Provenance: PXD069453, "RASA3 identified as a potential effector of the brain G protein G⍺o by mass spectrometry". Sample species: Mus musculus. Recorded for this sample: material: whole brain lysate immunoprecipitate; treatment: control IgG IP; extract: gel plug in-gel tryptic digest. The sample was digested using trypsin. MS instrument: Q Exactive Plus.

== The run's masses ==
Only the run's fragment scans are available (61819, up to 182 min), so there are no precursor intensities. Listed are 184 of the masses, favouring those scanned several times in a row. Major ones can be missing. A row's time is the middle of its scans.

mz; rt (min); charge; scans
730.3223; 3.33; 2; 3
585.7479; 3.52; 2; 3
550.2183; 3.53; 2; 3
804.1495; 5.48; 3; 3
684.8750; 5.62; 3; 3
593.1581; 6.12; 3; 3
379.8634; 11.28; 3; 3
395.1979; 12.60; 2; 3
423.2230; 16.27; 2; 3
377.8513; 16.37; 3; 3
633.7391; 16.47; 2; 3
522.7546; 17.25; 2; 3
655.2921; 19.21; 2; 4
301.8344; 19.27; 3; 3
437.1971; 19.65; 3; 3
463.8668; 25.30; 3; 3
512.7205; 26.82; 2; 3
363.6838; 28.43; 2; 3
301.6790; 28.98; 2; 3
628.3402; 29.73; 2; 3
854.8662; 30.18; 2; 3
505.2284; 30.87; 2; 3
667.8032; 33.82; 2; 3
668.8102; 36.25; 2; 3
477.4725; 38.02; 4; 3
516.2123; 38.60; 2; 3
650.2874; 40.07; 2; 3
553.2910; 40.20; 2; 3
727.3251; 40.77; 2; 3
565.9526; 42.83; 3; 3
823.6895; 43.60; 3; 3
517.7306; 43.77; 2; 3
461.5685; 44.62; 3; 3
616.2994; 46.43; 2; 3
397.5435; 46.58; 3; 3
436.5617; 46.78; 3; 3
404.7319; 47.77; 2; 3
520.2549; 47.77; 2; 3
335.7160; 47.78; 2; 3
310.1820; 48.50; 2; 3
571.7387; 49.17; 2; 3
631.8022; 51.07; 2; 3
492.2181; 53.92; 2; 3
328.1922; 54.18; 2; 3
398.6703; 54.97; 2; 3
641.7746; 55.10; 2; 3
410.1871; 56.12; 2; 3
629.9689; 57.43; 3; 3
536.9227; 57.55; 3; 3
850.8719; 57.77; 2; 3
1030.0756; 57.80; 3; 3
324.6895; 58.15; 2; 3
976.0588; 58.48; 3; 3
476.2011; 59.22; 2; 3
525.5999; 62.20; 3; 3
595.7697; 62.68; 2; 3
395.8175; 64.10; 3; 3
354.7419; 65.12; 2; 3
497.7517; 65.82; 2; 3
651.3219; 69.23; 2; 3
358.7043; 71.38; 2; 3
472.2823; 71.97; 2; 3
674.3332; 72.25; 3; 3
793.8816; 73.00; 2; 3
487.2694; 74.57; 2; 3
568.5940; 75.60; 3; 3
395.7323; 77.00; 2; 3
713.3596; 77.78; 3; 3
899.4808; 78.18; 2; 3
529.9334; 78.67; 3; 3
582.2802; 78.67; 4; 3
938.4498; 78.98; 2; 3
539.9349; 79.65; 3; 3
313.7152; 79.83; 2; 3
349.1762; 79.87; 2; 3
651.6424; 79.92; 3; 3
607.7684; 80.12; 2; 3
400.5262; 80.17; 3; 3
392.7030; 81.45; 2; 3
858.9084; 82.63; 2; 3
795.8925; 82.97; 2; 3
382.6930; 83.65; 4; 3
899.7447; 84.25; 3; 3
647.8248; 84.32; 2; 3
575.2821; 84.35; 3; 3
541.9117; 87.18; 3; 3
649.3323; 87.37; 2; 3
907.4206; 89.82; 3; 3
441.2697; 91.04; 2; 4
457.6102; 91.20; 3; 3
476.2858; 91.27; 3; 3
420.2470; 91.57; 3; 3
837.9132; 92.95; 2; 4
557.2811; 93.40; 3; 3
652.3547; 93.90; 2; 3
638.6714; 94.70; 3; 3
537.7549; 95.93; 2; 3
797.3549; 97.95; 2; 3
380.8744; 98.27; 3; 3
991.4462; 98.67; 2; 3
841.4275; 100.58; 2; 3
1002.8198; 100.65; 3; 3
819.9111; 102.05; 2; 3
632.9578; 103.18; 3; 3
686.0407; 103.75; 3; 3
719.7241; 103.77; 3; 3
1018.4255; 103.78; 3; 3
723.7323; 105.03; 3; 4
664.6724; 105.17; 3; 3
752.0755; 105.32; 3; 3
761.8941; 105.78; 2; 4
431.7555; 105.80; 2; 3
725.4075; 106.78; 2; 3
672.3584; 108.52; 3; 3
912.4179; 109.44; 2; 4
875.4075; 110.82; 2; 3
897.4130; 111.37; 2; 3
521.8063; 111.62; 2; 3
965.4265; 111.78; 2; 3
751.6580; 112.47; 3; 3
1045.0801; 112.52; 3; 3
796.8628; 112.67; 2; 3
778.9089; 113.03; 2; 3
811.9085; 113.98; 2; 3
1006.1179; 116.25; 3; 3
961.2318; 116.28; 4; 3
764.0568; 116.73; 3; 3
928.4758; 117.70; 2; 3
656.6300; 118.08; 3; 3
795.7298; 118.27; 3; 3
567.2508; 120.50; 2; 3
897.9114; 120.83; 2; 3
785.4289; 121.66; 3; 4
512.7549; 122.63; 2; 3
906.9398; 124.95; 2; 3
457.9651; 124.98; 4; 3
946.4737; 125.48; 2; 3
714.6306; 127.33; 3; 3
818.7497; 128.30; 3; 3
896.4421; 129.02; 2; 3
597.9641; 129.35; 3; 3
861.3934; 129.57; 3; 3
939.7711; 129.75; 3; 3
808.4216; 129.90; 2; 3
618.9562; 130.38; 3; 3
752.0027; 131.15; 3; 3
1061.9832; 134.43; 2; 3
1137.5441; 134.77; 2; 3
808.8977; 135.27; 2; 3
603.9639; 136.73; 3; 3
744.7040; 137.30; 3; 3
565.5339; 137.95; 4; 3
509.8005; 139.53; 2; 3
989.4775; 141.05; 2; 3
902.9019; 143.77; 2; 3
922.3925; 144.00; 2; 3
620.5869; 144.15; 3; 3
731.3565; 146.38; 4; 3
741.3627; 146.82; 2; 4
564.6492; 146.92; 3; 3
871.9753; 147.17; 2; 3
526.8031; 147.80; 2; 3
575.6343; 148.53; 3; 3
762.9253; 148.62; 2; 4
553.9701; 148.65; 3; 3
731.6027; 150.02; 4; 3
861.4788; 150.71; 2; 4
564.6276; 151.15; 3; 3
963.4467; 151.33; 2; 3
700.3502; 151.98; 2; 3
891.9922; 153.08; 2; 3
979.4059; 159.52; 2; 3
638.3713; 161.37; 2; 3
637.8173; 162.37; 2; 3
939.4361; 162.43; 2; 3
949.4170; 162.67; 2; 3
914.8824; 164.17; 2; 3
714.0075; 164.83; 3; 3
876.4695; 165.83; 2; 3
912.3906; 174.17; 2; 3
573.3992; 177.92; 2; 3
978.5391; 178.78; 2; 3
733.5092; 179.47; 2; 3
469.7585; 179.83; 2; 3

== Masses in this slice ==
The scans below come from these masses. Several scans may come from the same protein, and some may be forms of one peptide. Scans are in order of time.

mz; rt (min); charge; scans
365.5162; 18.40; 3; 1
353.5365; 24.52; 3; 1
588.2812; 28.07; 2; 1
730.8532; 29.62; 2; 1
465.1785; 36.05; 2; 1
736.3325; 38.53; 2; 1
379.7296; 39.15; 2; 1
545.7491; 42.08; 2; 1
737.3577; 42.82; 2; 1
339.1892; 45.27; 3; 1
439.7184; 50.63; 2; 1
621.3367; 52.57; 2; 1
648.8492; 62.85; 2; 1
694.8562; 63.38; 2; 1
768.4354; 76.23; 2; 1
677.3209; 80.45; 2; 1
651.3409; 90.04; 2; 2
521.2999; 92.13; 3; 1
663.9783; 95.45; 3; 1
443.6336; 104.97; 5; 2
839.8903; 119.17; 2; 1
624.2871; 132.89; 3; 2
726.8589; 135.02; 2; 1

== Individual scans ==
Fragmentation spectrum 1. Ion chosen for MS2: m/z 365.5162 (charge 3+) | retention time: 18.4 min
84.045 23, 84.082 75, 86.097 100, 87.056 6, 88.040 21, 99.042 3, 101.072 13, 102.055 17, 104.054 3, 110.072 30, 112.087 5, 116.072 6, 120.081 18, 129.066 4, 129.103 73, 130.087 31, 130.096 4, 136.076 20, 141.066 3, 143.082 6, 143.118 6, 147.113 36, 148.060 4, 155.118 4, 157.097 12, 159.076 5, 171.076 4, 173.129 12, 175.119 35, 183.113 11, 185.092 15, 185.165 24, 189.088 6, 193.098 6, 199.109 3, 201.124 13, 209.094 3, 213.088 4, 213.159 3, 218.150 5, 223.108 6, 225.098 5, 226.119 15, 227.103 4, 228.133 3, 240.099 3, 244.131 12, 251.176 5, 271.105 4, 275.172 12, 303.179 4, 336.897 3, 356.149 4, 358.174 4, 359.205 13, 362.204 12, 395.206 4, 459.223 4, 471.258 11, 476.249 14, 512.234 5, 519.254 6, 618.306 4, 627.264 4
Ion assignments:
* 147.113 = y1
* 218.150 = y2
* 275.172 = y3
* 362.204 = y4
* 476.249 = y5
* 244.131 = b2
* 358.174 = b3
* 471.258 = b4
* 129.103 = y1-H2O
* 130.087 = y1-NH3
* 201.124 = y2-NH3
* 459.223 = y5-NH3
* 226.119 = b2-H2O
* 227.103 = b2-NH3
* 171.076 = b3-NH3²⁺
* 88.040 = a1
* 84.082 = imm. K-NH3
* 86.097 = imm. L/I
* 87.056 = imm. N
* 104.054 = imm. M
Assignment: DKNLM[+15.9949]NSGAK with an M+1 precursor (99%)
Source protein: Unconventional myosin-Va (Myo5a, Q99104)

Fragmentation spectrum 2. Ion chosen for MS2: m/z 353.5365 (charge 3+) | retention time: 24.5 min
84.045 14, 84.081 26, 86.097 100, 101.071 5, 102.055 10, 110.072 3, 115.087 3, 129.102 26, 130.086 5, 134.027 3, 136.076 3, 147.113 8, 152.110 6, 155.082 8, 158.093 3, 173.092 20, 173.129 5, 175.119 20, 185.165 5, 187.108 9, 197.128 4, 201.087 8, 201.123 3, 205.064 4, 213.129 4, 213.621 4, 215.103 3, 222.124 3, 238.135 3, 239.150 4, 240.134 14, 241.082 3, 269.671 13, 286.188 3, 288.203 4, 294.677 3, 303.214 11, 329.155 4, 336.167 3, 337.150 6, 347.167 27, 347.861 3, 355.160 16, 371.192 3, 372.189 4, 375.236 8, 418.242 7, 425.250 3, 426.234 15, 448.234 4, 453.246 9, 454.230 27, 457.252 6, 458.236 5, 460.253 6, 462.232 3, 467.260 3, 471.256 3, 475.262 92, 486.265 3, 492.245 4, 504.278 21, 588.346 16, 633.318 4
Ion assignments:
* 147.113 = y1
* 303.214 = y2
* 152.110 = y2²⁺
* 418.242 = y3
* 475.262 = y4
* 238.135 = y4²⁺
* 588.346 = y5
* 294.677 = y5²⁺
* 372.189 = b3
* 471.256 = b4
* 129.102 = y1-H2O
* 130.086 = y1-NH3
* 286.188 = y2-NH3
* 457.252 = y4-H2O
* 458.236 = y4-NH3
* 239.150 = b2-H2O
* 240.134 = b2-NH3
* 355.160 = b3-NH3
* 453.246 = b4-H2O
* 454.230 = b4-NH3
* 448.234 = b8-NH3²⁺
* 101.071 = a1
* 347.861 = precursor-NH3³⁺
* 187.108 = internal DV-CO
* 215.103 = internal DV
* 329.155 = internal GDR
* 84.045 = imm. Q-NH3
* 84.081 = imm. K-NH3
* 86.097 = imm. L/I
Assignment: QKDVLGDRK (99%)
Source protein: Unconventional myosin-Va (Myo5a, Q99104)

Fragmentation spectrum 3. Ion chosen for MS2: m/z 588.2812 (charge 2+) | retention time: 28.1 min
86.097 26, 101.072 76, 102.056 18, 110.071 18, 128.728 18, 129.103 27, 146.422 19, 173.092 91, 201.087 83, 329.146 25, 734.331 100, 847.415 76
Ion assignments:
* 734.331 = y6
* 847.415 = y7
* 201.087 = b2
* 329.146 = b3
* 129.103 = y1-H2O
* 173.092 = a2
* 86.097 = imm. L/I
* 101.072 = imm. Q
* 102.056 = imm. E
Assignment: AEQLSQENEK (90%)
Source protein: Cytospin-B (Specc1, Q5SXY1)

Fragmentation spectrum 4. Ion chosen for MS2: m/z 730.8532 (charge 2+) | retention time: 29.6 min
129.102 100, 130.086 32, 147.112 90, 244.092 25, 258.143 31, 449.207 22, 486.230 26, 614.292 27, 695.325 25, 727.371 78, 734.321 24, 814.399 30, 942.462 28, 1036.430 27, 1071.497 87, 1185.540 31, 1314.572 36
Against scan 3, this peptide measures about 285.14 Da heavier. The peaks in common include scan 3's y6. Moved by the same mass: scan 3's b2 to 486.230 (b4 here), b3 to 614.292 (b5 here).
Ion assignments:
* 147.112 = y1
* 734.321 = y6
* 486.230 = b4
* 614.292 = b5
* 727.371 = b6
* 814.399 = b7
* 942.462 = b8
* 1071.497 = b9
* 1185.540 = b10
* 1314.572 = b11
* 129.102 = y1-H2O
* 130.086 = y1-NH3
* 258.143 = y2-H2O
* 244.092 = internal EN
Assignment: ERAEQLSQENEK (98%)
Source protein: Cytospin-B (Specc1, Q5SXY1)

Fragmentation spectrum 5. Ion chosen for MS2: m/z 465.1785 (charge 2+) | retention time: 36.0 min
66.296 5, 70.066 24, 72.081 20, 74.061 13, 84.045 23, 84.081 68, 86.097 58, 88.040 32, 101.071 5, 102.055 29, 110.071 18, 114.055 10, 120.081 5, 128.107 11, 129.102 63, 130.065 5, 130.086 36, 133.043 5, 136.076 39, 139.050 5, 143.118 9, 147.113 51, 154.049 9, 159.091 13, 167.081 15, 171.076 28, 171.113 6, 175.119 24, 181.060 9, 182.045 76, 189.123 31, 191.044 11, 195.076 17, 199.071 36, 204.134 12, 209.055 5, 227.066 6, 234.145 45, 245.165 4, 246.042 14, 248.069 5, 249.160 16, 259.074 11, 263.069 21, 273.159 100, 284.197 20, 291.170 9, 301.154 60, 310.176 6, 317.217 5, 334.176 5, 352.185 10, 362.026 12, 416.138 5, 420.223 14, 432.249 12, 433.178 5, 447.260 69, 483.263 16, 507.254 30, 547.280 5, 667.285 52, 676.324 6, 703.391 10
Ion assignments:
* 147.113 = y1
* 234.145 = y2
* 420.223 = y3
* 507.254 = y4
* 667.285 = y5
* 263.069 = b2
* 129.102 = y1-H2O
* 130.086 = y1-NH3
* 199.071 = b2-CH4SO
* 88.040 = a1
* 433.178 = precursor-CH4SO²⁺
* 84.081 = imm. K-NH3
* 133.043 = imm. C(cam)
* 159.091 = imm. W
Assignment: DM[+15.9949]C[+57.0215]SWSK (99%)
Source protein: Unconventional myosin-Va (Myo5a, Q99104)

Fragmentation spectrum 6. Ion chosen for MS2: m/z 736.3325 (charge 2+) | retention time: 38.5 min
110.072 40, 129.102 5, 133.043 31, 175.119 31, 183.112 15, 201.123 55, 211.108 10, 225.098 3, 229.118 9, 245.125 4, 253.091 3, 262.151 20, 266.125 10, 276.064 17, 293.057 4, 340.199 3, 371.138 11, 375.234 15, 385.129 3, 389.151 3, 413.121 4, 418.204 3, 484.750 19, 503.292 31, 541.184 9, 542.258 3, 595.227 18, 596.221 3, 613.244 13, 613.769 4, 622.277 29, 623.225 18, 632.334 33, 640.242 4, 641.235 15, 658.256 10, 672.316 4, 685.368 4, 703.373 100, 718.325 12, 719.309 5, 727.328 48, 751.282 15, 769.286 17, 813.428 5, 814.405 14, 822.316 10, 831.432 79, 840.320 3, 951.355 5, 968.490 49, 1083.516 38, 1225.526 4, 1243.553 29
Ion assignments:
* 175.119 = y1
* 262.151 = y2
* 375.234 = y3
* 503.292 = y4
* 632.334 = y5
* 703.373 = y6
* 831.432 = y7
* 968.490 = y8
* 484.750 = y8²⁺
* 1083.516 = y9
* 542.258 = y9²⁺
* 1243.553 = y10
* 622.277 = y10²⁺
* 229.118 = b2
* 389.151 = b3
* 641.235 = b5
* 769.286 = b6
* 840.320 = b7
* 245.125 = y2-NH3
* 685.368 = y6-H2O
* 813.428 = y7-H2O
* 814.405 = y7-NH3
* 1225.526 = y10-H2O
* 613.769 = y10-NH3²⁺
* 211.108 = b2-H2O
* 371.138 = b3-H2O
* 623.225 = b5-H2O
* 751.282 = b6-H2O
* 822.316 = b7-H2O
* 951.355 = b8-H2O
* 201.123 = a2
* 727.328 = precursor-H2O²⁺
* 225.098 = internal DH-CO
* 253.091 = internal DH
* 266.125 = internal HQ
* 276.064 = internal C[+57.0215]D
* 413.121 = internal C[+57.0215]DH
* 541.184 = internal C[+57.0215]DHQ
* 110.072 = imm. H
* 133.043 = imm. C(cam)
Assignment: EVC[+57.0215]DHQAEQLSR (99%)
Source protein: Cytospin-B (Specc1, Q5SXY1)

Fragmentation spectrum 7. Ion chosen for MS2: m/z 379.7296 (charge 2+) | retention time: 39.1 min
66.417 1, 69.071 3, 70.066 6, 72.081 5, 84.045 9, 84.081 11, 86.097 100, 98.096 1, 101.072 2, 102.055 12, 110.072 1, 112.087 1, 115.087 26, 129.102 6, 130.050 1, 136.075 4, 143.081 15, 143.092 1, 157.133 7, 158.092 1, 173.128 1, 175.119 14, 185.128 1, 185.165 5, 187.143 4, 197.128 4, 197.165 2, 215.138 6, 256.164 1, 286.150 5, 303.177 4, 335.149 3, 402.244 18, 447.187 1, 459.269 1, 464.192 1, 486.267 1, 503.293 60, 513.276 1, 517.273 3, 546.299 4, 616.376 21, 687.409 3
Ion assignments:
* 175.119 = y1
* 303.177 = y2
* 402.244 = y3
* 503.293 = y4
* 616.376 = y5
* 687.409 = y6
* 143.081 = b2
* 256.164 = b3
* 158.092 = y1-NH3
* 286.150 = y2-NH3
* 486.267 = y4-NH3
* 115.087 = a2
* 157.133 = internal AI-CO
* 185.128 = internal AI
* 187.143 = internal IT-CO
* 197.128 = internal IT-H2O
* 215.138 = internal IT
* 72.081 = imm. V
* 84.045 = imm. Q-NH3
* 86.097 = imm. L/I
* 101.072 = imm. Q
* 112.087 = imm. R-NH3
Assignment: AAITVQR (99%)
Source protein: Unconventional myosin-Va (Myo5a, Q99104) (or a close relative)

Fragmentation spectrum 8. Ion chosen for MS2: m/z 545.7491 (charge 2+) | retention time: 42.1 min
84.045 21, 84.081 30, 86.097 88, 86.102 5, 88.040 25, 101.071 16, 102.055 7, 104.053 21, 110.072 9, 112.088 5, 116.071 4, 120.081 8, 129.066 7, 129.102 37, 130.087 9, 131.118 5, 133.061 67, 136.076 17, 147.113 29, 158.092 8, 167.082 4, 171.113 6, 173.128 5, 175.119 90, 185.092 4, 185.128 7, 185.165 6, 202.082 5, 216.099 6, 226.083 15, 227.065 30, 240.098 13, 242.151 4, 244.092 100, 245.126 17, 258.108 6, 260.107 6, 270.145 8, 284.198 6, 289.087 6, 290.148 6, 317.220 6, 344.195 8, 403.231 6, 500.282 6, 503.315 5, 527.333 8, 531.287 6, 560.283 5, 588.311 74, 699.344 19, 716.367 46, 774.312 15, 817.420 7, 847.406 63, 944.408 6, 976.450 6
Ion assignments:
* 175.119 = y1
* 290.148 = y2
* 403.231 = y3
* 531.287 = y4
* 588.311 = y5
* 716.367 = y6
* 847.406 = y7
* 244.092 = b2
* 158.092 = y1-NH3
* 699.344 = y6-NH3
* 226.083 = b2-H2O
* 227.065 = b2-NH3
* 88.040 = a1
* 216.099 = a2
* 242.151 = internal QL
* 260.107 = internal QM
* 84.045 = imm. Q-NH3
* 86.097 = imm. L/I
* 101.071 = imm. Q
* 104.053 = imm. M
* 112.088 = imm. R-NH3
Assignment: DQMQGQLDR (99%)
Source protein: Pleckstrin homology domain containing, family A member 5 (Plekha5, E9Q6H8)

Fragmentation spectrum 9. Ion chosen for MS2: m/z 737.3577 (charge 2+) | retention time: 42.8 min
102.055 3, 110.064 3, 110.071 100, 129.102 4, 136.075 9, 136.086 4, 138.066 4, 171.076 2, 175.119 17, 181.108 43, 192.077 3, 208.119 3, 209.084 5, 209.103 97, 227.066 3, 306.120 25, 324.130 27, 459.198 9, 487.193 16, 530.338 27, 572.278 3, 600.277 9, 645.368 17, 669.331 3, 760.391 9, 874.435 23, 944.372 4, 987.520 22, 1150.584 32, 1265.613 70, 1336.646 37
Ion assignments:
* 175.119 = y1
* 530.338 = y4
* 645.368 = y5
* 760.391 = y6
* 874.435 = y7
* 987.520 = y8
* 1150.584 = y9
* 1265.613 = y10
* 1336.646 = y11
* 209.103 = b2
* 324.130 = b3
* 487.193 = b4
* 600.277 = b5
* 944.372 = b8
* 306.120 = b3-H2O
* 181.108 = a2
* 459.198 = a4
* 572.278 = a5
* 110.071 = imm. H
* 136.075 = imm. Y
Assignment: HADYLNDDQKVR (99%)
Source protein: Unconventional myosin-Va (Myo5a, Q99104)

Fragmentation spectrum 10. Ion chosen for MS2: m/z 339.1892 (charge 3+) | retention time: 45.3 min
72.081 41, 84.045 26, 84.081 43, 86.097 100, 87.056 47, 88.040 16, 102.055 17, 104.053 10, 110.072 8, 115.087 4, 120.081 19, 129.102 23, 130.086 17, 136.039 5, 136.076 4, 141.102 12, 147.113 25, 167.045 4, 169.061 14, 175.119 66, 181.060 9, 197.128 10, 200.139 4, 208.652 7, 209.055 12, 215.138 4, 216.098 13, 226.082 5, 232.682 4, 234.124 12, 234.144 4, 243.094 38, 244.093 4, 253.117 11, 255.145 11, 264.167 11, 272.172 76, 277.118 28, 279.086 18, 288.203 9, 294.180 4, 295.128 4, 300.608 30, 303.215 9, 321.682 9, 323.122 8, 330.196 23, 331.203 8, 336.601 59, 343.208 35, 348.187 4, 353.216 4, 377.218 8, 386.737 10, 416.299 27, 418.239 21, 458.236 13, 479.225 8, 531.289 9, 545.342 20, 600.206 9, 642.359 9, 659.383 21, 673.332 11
Ion assignments:
* 147.113 = y1
* 303.215 = y2
* 416.299 = y3
* 208.652 = y3²⁺
* 545.342 = y4
* 659.383 = y5
* 330.196 = y5²⁺
* 386.737 = y6²⁺
* 244.093 = b2
* 129.102 = y1-H2O
* 130.086 = y1-NH3
* 200.139 = y3-NH3²⁺
* 264.167 = y4-H2O²⁺
* 642.359 = y5-NH3
* 321.682 = y5-NH3²⁺
* 226.082 = b2-H2O
* 87.056 = a1
* 216.098 = a2
* 84.045 = imm. E-H2O
* 84.081 = imm. K-NH3
* 86.097 = imm. L/I
* 102.055 = imm. E
Assignment: NELNELRK (99%)
Source protein: Unconventional myosin-Va (Myo5a, Q99104)

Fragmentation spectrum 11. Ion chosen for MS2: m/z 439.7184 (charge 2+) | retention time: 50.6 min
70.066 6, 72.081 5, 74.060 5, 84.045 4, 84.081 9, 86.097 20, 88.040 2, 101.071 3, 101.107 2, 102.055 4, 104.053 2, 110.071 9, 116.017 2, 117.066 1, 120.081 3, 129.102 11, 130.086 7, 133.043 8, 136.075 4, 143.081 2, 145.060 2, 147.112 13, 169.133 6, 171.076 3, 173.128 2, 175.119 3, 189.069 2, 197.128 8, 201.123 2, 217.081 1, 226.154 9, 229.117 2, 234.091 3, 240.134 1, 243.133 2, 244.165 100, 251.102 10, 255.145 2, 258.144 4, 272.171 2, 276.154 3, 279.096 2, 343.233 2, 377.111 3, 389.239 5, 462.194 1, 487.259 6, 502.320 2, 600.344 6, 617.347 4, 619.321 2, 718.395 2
Ion assignments:
* 147.112 = y1
* 276.154 = y2
* 389.239 = y3
* 502.320 = y4
* 617.347 = y5
* 718.395 = y6
* 377.111 = b3
* 129.102 = y1-H2O
* 130.086 = y1-NH3
* 258.144 = y2-H2O
* 133.043 = a1
* 234.091 = a2
* 74.060 = imm. T
* 84.045 = imm. E-H2O
* 84.081 = imm. K-NH3
* 86.097 = imm. L/I
* 88.040 = imm. D
* 101.107 = imm. K
* 102.055 = imm. E
Assignment: C[+57.0215]TDILEK (99%)
Source protein: Cytospin-B (Specc1, Q5SXY1)

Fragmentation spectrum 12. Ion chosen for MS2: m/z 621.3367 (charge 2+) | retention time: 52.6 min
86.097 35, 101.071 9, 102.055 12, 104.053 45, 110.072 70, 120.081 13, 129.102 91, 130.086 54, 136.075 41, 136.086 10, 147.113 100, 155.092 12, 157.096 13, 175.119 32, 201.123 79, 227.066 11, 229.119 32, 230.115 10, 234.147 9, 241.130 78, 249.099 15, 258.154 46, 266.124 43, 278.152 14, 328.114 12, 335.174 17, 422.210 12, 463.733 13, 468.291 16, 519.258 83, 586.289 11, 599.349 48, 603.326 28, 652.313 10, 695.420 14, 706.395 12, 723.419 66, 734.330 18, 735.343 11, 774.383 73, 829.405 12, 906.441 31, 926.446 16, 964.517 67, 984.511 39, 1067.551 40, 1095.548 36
Ion assignments:
* 147.113 = y1
* 278.152 = y2
* 335.174 = y3
* 422.210 = y4
* 519.258 = y5
* 774.383 = y8
* 984.511 = y10
* 258.154 = b2
* 468.291 = b4
* 723.419 = b7
* 964.517 = b10
* 1095.548 = b11
* 129.102 = y1-H2O
* 130.086 = y1-NH3
* 241.130 = b2-NH3
* 706.395 = b7-NH3
* 695.420 = a7
* 86.097 = imm. L/I
* 104.053 = imm. M
Assignment: TRPLPGTPSGMK (99%)
Source protein: Cytospin-B (Specc1, Q5SXY1)

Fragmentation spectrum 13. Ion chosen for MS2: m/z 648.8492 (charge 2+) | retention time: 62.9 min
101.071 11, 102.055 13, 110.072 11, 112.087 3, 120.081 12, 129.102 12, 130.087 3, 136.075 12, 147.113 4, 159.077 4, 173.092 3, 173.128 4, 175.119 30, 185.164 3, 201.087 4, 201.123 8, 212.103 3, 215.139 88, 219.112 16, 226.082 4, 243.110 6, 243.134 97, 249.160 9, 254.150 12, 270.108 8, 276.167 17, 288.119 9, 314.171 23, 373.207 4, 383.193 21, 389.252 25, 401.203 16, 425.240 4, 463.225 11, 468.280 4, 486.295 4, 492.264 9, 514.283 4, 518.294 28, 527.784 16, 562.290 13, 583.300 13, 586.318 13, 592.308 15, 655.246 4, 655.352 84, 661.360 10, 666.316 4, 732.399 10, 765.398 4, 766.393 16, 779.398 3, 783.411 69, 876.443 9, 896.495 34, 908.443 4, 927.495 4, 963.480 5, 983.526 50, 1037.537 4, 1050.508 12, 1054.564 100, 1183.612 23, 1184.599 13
Ion assignments:
* 175.119 = y1
* 276.167 = y2
* 389.252 = y3
* 518.294 = y4
* 655.352 = y5
* 783.411 = y6
* 896.495 = y7
* 983.526 = y8
* 492.264 = y8²⁺
* 1054.564 = y9
* 527.784 = y9²⁺
* 1183.612 = y10
* 592.308 = y10²⁺
* 243.134 = b2
* 314.171 = b3
* 401.203 = b4
* 514.283 = b5
* 779.398 = b7
* 908.443 = b8
* 765.398 = y6-H2O
* 1037.537 = y9-NH3
* 583.300 = y10-H2O²⁺
* 383.193 = b4-H2O
* 215.139 = a2
* 373.207 = a4
* 486.295 = a5
* 159.077 = internal AS
* 173.092 = internal EA-CO
* 173.128 = internal SL-CO
* 201.087 = internal EA
* 201.123 = internal SL
* 270.108 = internal EAS-H2O
* 288.119 = internal EAS
* 101.071 = imm. Q
* 102.055 = imm. E
* 110.072 = imm. H
* 112.087 = imm. R-NH3
Assignment: IEASLQHEITR (99%)
Source protein: Unconventional myosin-Va (Myo5a, Q99104)

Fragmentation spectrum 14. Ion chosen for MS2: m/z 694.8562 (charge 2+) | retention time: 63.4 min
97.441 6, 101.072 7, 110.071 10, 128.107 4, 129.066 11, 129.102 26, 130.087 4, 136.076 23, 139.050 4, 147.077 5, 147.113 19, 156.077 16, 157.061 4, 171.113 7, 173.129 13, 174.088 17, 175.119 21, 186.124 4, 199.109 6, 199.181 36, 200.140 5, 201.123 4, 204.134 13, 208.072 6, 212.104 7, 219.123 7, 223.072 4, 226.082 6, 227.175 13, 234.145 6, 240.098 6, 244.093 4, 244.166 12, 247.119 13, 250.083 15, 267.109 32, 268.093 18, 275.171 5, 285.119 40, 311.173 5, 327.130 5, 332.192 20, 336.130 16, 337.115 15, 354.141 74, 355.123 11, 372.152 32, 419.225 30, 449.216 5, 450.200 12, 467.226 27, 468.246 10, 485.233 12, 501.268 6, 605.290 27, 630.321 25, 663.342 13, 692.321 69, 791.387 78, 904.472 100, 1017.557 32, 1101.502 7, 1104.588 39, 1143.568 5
Ion assignments:
* 147.113 = y1
* 204.134 = y2
* 275.171 = y3
* 332.192 = y4
* 419.225 = y5
* 605.290 = y7
* 692.321 = y8
* 791.387 = y9
* 904.472 = y10
* 1017.557 = y11
* 1104.588 = y12
* 157.061 = b1
* 285.119 = b2
* 372.152 = b3
* 485.233 = b4
* 129.102 = y1-H2O
* 130.087 = y1-NH3
* 186.124 = y2-H2O
* 267.109 = b2-H2O
* 268.093 = b2-NH3
* 354.141 = b3-H2O
* 355.123 = b3-NH3
* 467.226 = b4-H2O
* 129.066 = a1
* 173.129 = internal SI-CO
* 199.181 = internal II-CO
* 201.123 = internal SI
* 227.175 = internal II
* 101.072 = imm. Q
Assignment: [+42.0106]-NQSIIVSGESGAGK (85%) or none of these (15%)
Source protein: Unconventional myosin-Va (Myo5a, Q99104) (or a close relative)

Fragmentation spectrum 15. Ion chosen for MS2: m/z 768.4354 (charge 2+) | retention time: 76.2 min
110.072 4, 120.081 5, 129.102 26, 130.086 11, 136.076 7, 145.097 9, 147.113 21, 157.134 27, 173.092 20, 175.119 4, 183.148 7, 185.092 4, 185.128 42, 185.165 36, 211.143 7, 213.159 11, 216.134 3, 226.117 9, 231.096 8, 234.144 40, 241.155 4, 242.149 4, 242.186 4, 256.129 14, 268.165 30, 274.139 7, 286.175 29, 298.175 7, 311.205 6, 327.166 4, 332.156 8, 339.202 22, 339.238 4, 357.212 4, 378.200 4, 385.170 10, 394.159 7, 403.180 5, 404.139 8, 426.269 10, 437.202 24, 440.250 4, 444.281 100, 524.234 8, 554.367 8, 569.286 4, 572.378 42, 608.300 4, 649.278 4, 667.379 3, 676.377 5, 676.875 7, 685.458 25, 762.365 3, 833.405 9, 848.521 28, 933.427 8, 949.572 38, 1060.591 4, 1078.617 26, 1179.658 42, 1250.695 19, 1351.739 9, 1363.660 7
Ion assignments:
* 147.113 = y1
* 234.144 = y2
* 444.281 = y4
* 572.378 = y5
* 685.458 = y6
* 848.521 = y7
* 949.572 = y8
* 1078.617 = y9
* 1179.658 = y10
* 1250.695 = y11
* 1351.739 = y12
* 676.377 = y12²⁺
* 185.128 = b2
* 286.175 = b3
* 357.212 = b4
* 129.102 = y1-H2O
* 130.086 = y1-NH3
* 216.134 = y2-H2O
* 426.269 = y4-H2O
* 554.367 = y5-H2O
* 1060.591 = y9-H2O
* 667.379 = y12-H2O²⁺
* 268.165 = b3-H2O
* 339.202 = b4-H2O
* 440.250 = b5-H2O
* 569.286 = b6-H2O
* 833.405 = b8-H2O
* 157.134 = a2
* 145.097 = internal AT-CO
* 173.092 = internal AT
* 183.148 = internal PI-CO
* 211.143 = internal PI
* 231.096 = internal TE
* 242.186 = internal IK
* 256.129 = internal TAT-H2O
* 274.139 = internal TAT
* 298.175 = internal PIS
* 339.238 = internal IKP
* 378.200 = internal TYI
* 394.159 = internal ETY
* 403.180 = internal TATE
* 136.076 = imm. Y
* 676.875 = y12²⁺ iso1
Assignment: LATATETYIKPISK (99%)
Source protein: Unconventional myosin-Va (Myo5a, Q99104)

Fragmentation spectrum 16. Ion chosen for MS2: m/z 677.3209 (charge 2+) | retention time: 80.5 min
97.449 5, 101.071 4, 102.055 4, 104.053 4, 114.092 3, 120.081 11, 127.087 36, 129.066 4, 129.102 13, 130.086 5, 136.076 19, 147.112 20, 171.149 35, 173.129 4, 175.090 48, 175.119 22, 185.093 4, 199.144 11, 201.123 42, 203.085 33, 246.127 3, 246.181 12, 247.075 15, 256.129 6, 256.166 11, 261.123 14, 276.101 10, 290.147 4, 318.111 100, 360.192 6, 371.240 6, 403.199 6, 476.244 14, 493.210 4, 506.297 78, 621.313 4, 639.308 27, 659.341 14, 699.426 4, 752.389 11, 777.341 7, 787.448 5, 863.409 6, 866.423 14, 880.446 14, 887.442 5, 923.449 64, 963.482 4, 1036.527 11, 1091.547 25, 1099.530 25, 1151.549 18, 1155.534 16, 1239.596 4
Ion assignments:
* 147.112 = y1
* 246.181 = y2
* 506.297 = y4
* 866.423 = y8
* 923.449 = y9
* 1036.527 = y10
* 1151.549 = y11
* 203.085 = b2
* 318.111 = b3
* 129.102 = y1-H2O
* 130.086 = y1-NH3
* 175.090 = a2
* 247.075 = internal MD
* 261.123 = internal PY
* 360.192 = internal PYV
* 104.053 = imm. M
* 136.076 = imm. Y
Assignment: AMDIGGTSDPYVK (99%)
Source protein: Synaptotagmin-7 (Syt7, Q9R0N7)
Apparently also in the isolation window: VVGAM[+15.9949]QLYSVDR [z=2] - y1 175.119, b2 199.144, b3 256.166, y2 290.147, y4 476.244, y5 639.308, y6 752.389, y7 880.446

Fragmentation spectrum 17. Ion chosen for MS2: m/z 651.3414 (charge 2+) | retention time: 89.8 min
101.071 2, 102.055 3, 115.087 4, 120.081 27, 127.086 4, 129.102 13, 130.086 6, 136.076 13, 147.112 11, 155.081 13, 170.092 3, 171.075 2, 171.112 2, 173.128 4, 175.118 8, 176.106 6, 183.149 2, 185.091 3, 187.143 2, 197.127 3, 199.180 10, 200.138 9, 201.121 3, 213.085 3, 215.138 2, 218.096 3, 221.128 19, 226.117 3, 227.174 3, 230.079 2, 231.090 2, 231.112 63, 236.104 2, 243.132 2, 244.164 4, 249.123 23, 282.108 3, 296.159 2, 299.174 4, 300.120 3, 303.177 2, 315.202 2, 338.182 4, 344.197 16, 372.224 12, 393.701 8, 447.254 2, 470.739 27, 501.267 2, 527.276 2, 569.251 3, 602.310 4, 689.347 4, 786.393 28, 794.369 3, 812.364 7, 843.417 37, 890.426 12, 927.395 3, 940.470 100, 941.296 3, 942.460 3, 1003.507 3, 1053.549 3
Ion assignments:
* 147.112 = y1
* 315.202 = y3
* 372.224 = y4
* 501.267 = y5
* 602.310 = y6
* 689.347 = y7
* 786.393 = y8
* 393.701 = y8²⁺
* 843.417 = y9
* 940.470 = y10
* 470.739 = y10²⁺
* 1053.549 = y11
* 527.276 = y11²⁺
* 249.123 = b2
* 129.102 = y1-H2O
* 130.086 = y1-NH3
* 200.138 = y2-H2O
* 201.121 = y2-NH3
* 231.112 = b2-H2O
* 344.197 = b3-H2O
* 221.128 = a2
* 127.086 = internal PG-CO
* 155.081 = internal PG
* 185.091 = internal PS
* 187.143 = internal TL-CO
* 197.127 = internal TL-H2O
* 215.138 = internal TL
* 226.117 = internal GPA
* 569.251 = internal PGPSTE
* 102.055 = imm. E
* 120.081 = imm. F
Assignment: FTLPGPSTEGPAK (99%)
Source protein: Protein rogdi homolog (Rogdi, Q3TDK6)

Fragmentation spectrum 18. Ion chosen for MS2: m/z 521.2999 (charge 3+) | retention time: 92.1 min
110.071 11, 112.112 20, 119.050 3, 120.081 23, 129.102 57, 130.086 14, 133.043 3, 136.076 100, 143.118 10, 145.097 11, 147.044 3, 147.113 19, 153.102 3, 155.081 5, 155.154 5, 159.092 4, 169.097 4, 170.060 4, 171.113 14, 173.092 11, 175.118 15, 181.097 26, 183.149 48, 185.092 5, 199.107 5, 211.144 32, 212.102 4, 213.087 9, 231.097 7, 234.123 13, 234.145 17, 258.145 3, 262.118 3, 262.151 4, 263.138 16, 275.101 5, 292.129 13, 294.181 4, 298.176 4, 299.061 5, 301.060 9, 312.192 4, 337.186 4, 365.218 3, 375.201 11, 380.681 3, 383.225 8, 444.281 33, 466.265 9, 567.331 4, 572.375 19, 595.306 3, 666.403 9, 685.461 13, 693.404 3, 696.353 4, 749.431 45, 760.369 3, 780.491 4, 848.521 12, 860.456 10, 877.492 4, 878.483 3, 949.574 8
Relative to scan 15, the neutral mass is about 26.02 Da heavier. Shared peaks include scan 15's y1, y2, y4, y5, y6, y7 and y8. Moved by the same mass: that scan's b2 to 211.144, b3 to 312.192, b4 to 383.225.
Ion assignments:
* 147.113 = y1
* 234.145 = y2
* 444.281 = y4
* 572.375 = y5
* 685.461 = y6
* 848.521 = y7
* 949.574 = y8
* 211.144 = b2
* 312.192 = b3
* 383.225 = b4
* 129.102 = y1-H2O
* 130.086 = y1-NH3
* 294.181 = b3-H2O
* 365.218 = b4-H2O
* 466.265 = b5-H2O
* 595.306 = b6-H2O
* 696.353 = b7-H2O
* 112.112 = a1
* 183.149 = a2
* 145.097 = internal AT-CO
* 155.081 = internal AT-H2O
* 173.092 = internal AT
* 213.087 = internal TE-H2O
* 231.097 = internal TE
* 298.176 = internal PIS
* 136.076 = imm. Y
Assignment: [+26.0157]-LATATETYIKPISK (90%)
Source protein: Unconventional myosin-Va (Myo5a, Q99104)

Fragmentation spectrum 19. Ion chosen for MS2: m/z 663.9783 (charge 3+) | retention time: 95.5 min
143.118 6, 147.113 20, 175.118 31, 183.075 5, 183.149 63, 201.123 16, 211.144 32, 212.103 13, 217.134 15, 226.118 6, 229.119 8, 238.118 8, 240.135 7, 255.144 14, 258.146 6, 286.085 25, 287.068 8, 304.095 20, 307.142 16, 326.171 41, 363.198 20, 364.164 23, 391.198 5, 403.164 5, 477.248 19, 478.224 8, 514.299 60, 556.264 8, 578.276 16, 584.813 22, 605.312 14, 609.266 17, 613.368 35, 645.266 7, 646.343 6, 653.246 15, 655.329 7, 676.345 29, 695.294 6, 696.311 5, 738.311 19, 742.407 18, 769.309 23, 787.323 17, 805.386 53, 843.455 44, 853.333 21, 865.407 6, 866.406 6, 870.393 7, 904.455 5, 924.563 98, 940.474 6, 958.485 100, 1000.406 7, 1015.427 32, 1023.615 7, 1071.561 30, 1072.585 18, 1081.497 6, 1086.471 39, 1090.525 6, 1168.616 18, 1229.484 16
Ion assignments:
* 147.113 = y1
* 307.142 = y2
* 364.164 = y3
* 477.248 = y4
* 605.312 = y5
* 676.345 = y6
* 805.386 = y7
* 904.455 = y8
* 1090.525 = y10
* 578.276 = y15³⁺
* 787.323 = b7
* 1015.427 = b9
* 1086.471 = b10
* 769.309 = b7-H2O
Assignment: EGAREEDLDAVEAQIGC[+57.0215]K (99%)
Source protein: F-box only protein 3 (Fbxo3, Q9DC63)
Apparently also in the isolation window: GTPLDTEVPLER [z=2] - y1 175.118, y4 514.299, y5 613.368, y6 742.407, y7 843.455, y8 958.485, y9 1071.561, y10 1168.616

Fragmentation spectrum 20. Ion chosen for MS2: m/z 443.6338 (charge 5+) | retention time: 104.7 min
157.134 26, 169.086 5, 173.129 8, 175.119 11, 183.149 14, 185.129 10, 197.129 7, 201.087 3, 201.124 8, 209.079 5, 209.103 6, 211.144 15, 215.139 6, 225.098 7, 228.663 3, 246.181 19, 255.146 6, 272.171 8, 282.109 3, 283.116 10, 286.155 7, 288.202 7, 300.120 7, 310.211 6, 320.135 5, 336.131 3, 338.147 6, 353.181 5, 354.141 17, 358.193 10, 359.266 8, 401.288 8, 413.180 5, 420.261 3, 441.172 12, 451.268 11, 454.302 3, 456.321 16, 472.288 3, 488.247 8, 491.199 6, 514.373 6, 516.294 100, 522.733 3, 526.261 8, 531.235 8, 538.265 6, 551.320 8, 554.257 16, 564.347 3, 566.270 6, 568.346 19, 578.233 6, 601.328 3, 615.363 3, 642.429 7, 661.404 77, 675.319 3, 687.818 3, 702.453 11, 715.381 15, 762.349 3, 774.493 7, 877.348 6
Ion assignments: no assignments
Assignment: not identified

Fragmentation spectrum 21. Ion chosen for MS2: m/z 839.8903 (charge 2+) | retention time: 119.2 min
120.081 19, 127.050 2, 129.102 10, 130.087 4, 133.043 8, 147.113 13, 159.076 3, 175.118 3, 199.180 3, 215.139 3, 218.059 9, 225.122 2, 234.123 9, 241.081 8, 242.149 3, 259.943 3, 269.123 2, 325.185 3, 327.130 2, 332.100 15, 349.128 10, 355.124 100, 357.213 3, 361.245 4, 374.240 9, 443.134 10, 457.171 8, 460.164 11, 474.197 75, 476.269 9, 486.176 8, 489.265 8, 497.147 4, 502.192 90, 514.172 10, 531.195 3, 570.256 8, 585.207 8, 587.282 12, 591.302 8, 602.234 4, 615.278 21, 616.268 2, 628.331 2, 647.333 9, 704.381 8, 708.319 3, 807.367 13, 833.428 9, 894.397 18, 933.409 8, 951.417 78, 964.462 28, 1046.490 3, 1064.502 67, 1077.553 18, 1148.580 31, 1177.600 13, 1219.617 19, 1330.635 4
Ion assignments:
* 147.113 = y1
* 361.245 = y3
* 476.269 = y4
* 591.302 = y5
* 704.381 = y6
* 833.428 = y7
* 964.462 = y8
* 1077.553 = y9
* 1148.580 = y10
* 1219.617 = y11
* 218.059 = b2
* 332.100 = b3
* 460.164 = b4
* 531.195 = b5
* 602.234 = b6
* 129.102 = y1-H2O
* 130.087 = y1-NH3
* 1330.635 = y12-NH3
* 443.134 = b4-NH3
* 514.172 = b5-NH3
* 585.207 = b6-NH3
* 133.043 = a1
Assignment: C[+57.0215]GNQAAIMELDDTLK (90%)
Source protein: Serine/threonine-protein phosphatase 2A catalytic subunit alpha isoform (Ppp2ca, P63330) (or a close relative)

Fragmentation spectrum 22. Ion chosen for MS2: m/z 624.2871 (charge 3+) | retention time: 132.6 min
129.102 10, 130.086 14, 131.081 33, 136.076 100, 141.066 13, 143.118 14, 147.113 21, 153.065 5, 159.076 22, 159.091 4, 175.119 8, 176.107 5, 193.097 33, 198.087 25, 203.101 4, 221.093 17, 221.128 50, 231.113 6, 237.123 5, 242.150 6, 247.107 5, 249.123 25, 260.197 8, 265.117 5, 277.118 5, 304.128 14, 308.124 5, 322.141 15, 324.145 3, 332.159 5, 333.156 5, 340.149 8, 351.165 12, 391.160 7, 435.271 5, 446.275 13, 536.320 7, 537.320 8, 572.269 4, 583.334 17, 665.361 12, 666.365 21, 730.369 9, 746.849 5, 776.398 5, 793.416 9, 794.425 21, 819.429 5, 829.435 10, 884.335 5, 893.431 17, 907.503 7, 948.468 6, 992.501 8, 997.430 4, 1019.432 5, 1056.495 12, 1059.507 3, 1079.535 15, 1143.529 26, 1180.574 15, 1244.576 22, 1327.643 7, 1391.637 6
Ion assignments:
* 147.113 = y1
* 893.431 = y6
* 1056.495 = y7
* 1143.529 = y8
* 572.269 = y8²⁺
* 1244.576 = y9
* 1391.637 = y10
* 746.849 = y11²⁺
* 159.076 = b2
* 129.102 = y1-H2O
* 130.086 = y1-NH3
* 829.435 = y6-CH4SO
* 992.501 = y7-CH4SO
* 1079.535 = y8-CH4SO
* 1180.574 = y9-CH4SO
* 1327.643 = y10-CH4SO
* 141.066 = b2-H2O
* 198.087 = b3-H2O
* 131.081 = a2
* 304.128 = internal GYT-H2O
* 308.124 = internal SGY
* 322.141 = internal GYT
* 136.076 = imm. Y
* 159.091 = imm. W
Assignment: ASGYTFTSYWM[+15.9949]QWVK (98%)
Source protein: Immunoglobulin heavy variable 1-50 (Ighv1-50, A0A075B5W1)

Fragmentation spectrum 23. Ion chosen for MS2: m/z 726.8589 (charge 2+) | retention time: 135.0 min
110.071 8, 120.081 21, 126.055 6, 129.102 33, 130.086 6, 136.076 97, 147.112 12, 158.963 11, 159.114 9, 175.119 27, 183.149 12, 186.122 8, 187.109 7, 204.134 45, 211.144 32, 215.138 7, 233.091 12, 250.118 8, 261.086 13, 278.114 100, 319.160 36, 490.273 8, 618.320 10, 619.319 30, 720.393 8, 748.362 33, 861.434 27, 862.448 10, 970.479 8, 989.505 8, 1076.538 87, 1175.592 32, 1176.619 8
Ion assignments:
* 175.119 = y1
* 490.273 = y3
* 619.319 = y4
* 748.362 = y5
* 861.434 = y6
* 989.505 = y7
* 1076.538 = y8
* 1175.592 = y9
* 278.114 = b2
* 261.086 = b2-NH3
* 250.118 = a2
* 159.114 = internal VS-CO
* 187.109 = internal VS
* 136.076 = imm. Y
Assignment: YNVSQLEEW[+15.9949]LR (75%) or none of these (25%)
Source protein: Unconventional myosin-Va (Myo5a, Q99104), if the peptide is right

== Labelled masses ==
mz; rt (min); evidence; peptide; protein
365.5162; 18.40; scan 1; DKNLM[+15.9949]NSGAK with an M+1 precursor; Myo5a
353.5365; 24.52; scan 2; QKDVLGDRK; Myo5a
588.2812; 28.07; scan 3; AEQLSQENEK; Specc1
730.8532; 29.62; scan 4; ERAEQLSQENEK; Specc1
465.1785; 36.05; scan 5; DM[+15.9949]C[+57.0215]SWSK; Myo5a
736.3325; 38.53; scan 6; EVC[+57.0215]DHQAEQLSR; Specc1
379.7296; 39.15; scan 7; AAITVQR; Myo5a (or a close relative)
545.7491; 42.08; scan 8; DQMQGQLDR; Plekha5
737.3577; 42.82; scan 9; HADYLNDDQKVR; Myo5a
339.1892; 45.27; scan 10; NELNELRK; Myo5a
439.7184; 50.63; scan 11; C[+57.0215]TDILEK; Specc1
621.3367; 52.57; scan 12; TRPLPGTPSGMK; Specc1
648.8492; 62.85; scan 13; IEASLQHEITR; Myo5a
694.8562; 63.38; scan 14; [+42.0106]-NQSIIVSGESGAGK; Myo5a (or a close relative)
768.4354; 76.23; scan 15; LATATETYIKPISK; Myo5a
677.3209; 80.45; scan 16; AMDIGGTSDPYVK; Syt7
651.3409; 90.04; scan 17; FTLPGPSTEGPAK; Rogdi
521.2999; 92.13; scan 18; [+26.0157]-LATATETYIKPISK; Myo5a
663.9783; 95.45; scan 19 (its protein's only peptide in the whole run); EGAREEDLDAVEAQIGC[+57.0215]K; Fbxo3 (rests on one peptide)
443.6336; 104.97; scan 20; unlabelled; -
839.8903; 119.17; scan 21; C[+57.0215]GNQAAIMELDDTLK; Ppp2ca (or a close relative)
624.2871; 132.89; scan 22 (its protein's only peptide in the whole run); ASGYTFTSYWM[+15.9949]QWVK; Ighv1-50 (rests on one peptide)
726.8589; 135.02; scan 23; YNVSQLEEW[+15.9949]LR (uncertain); Myo5a, if the peptide is right

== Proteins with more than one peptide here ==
- Scans 1, 2, 5, 7, 9, 10, 13, 14, 15 and 18: 9 peptides of Unconventional myosin-Va (Myo5a, Q99104). These scans cover residues 156-169, 380-393, 716-724, 792-798, 1220-1227, 1370-1380, 1517-1528, 1707-1713 and 1730-1739 of its 1853 residues. 2 of the peptides could also come from a close relative. Scan 23 may belong here too.
- Scans 3, 4, 6, 11 and 12: 5 peptides of Cytospin-B (Specc1, Q5SXY1). These scans cover residues 22-33, 430-441, 469-475 and 631-642 of its 1067 residues.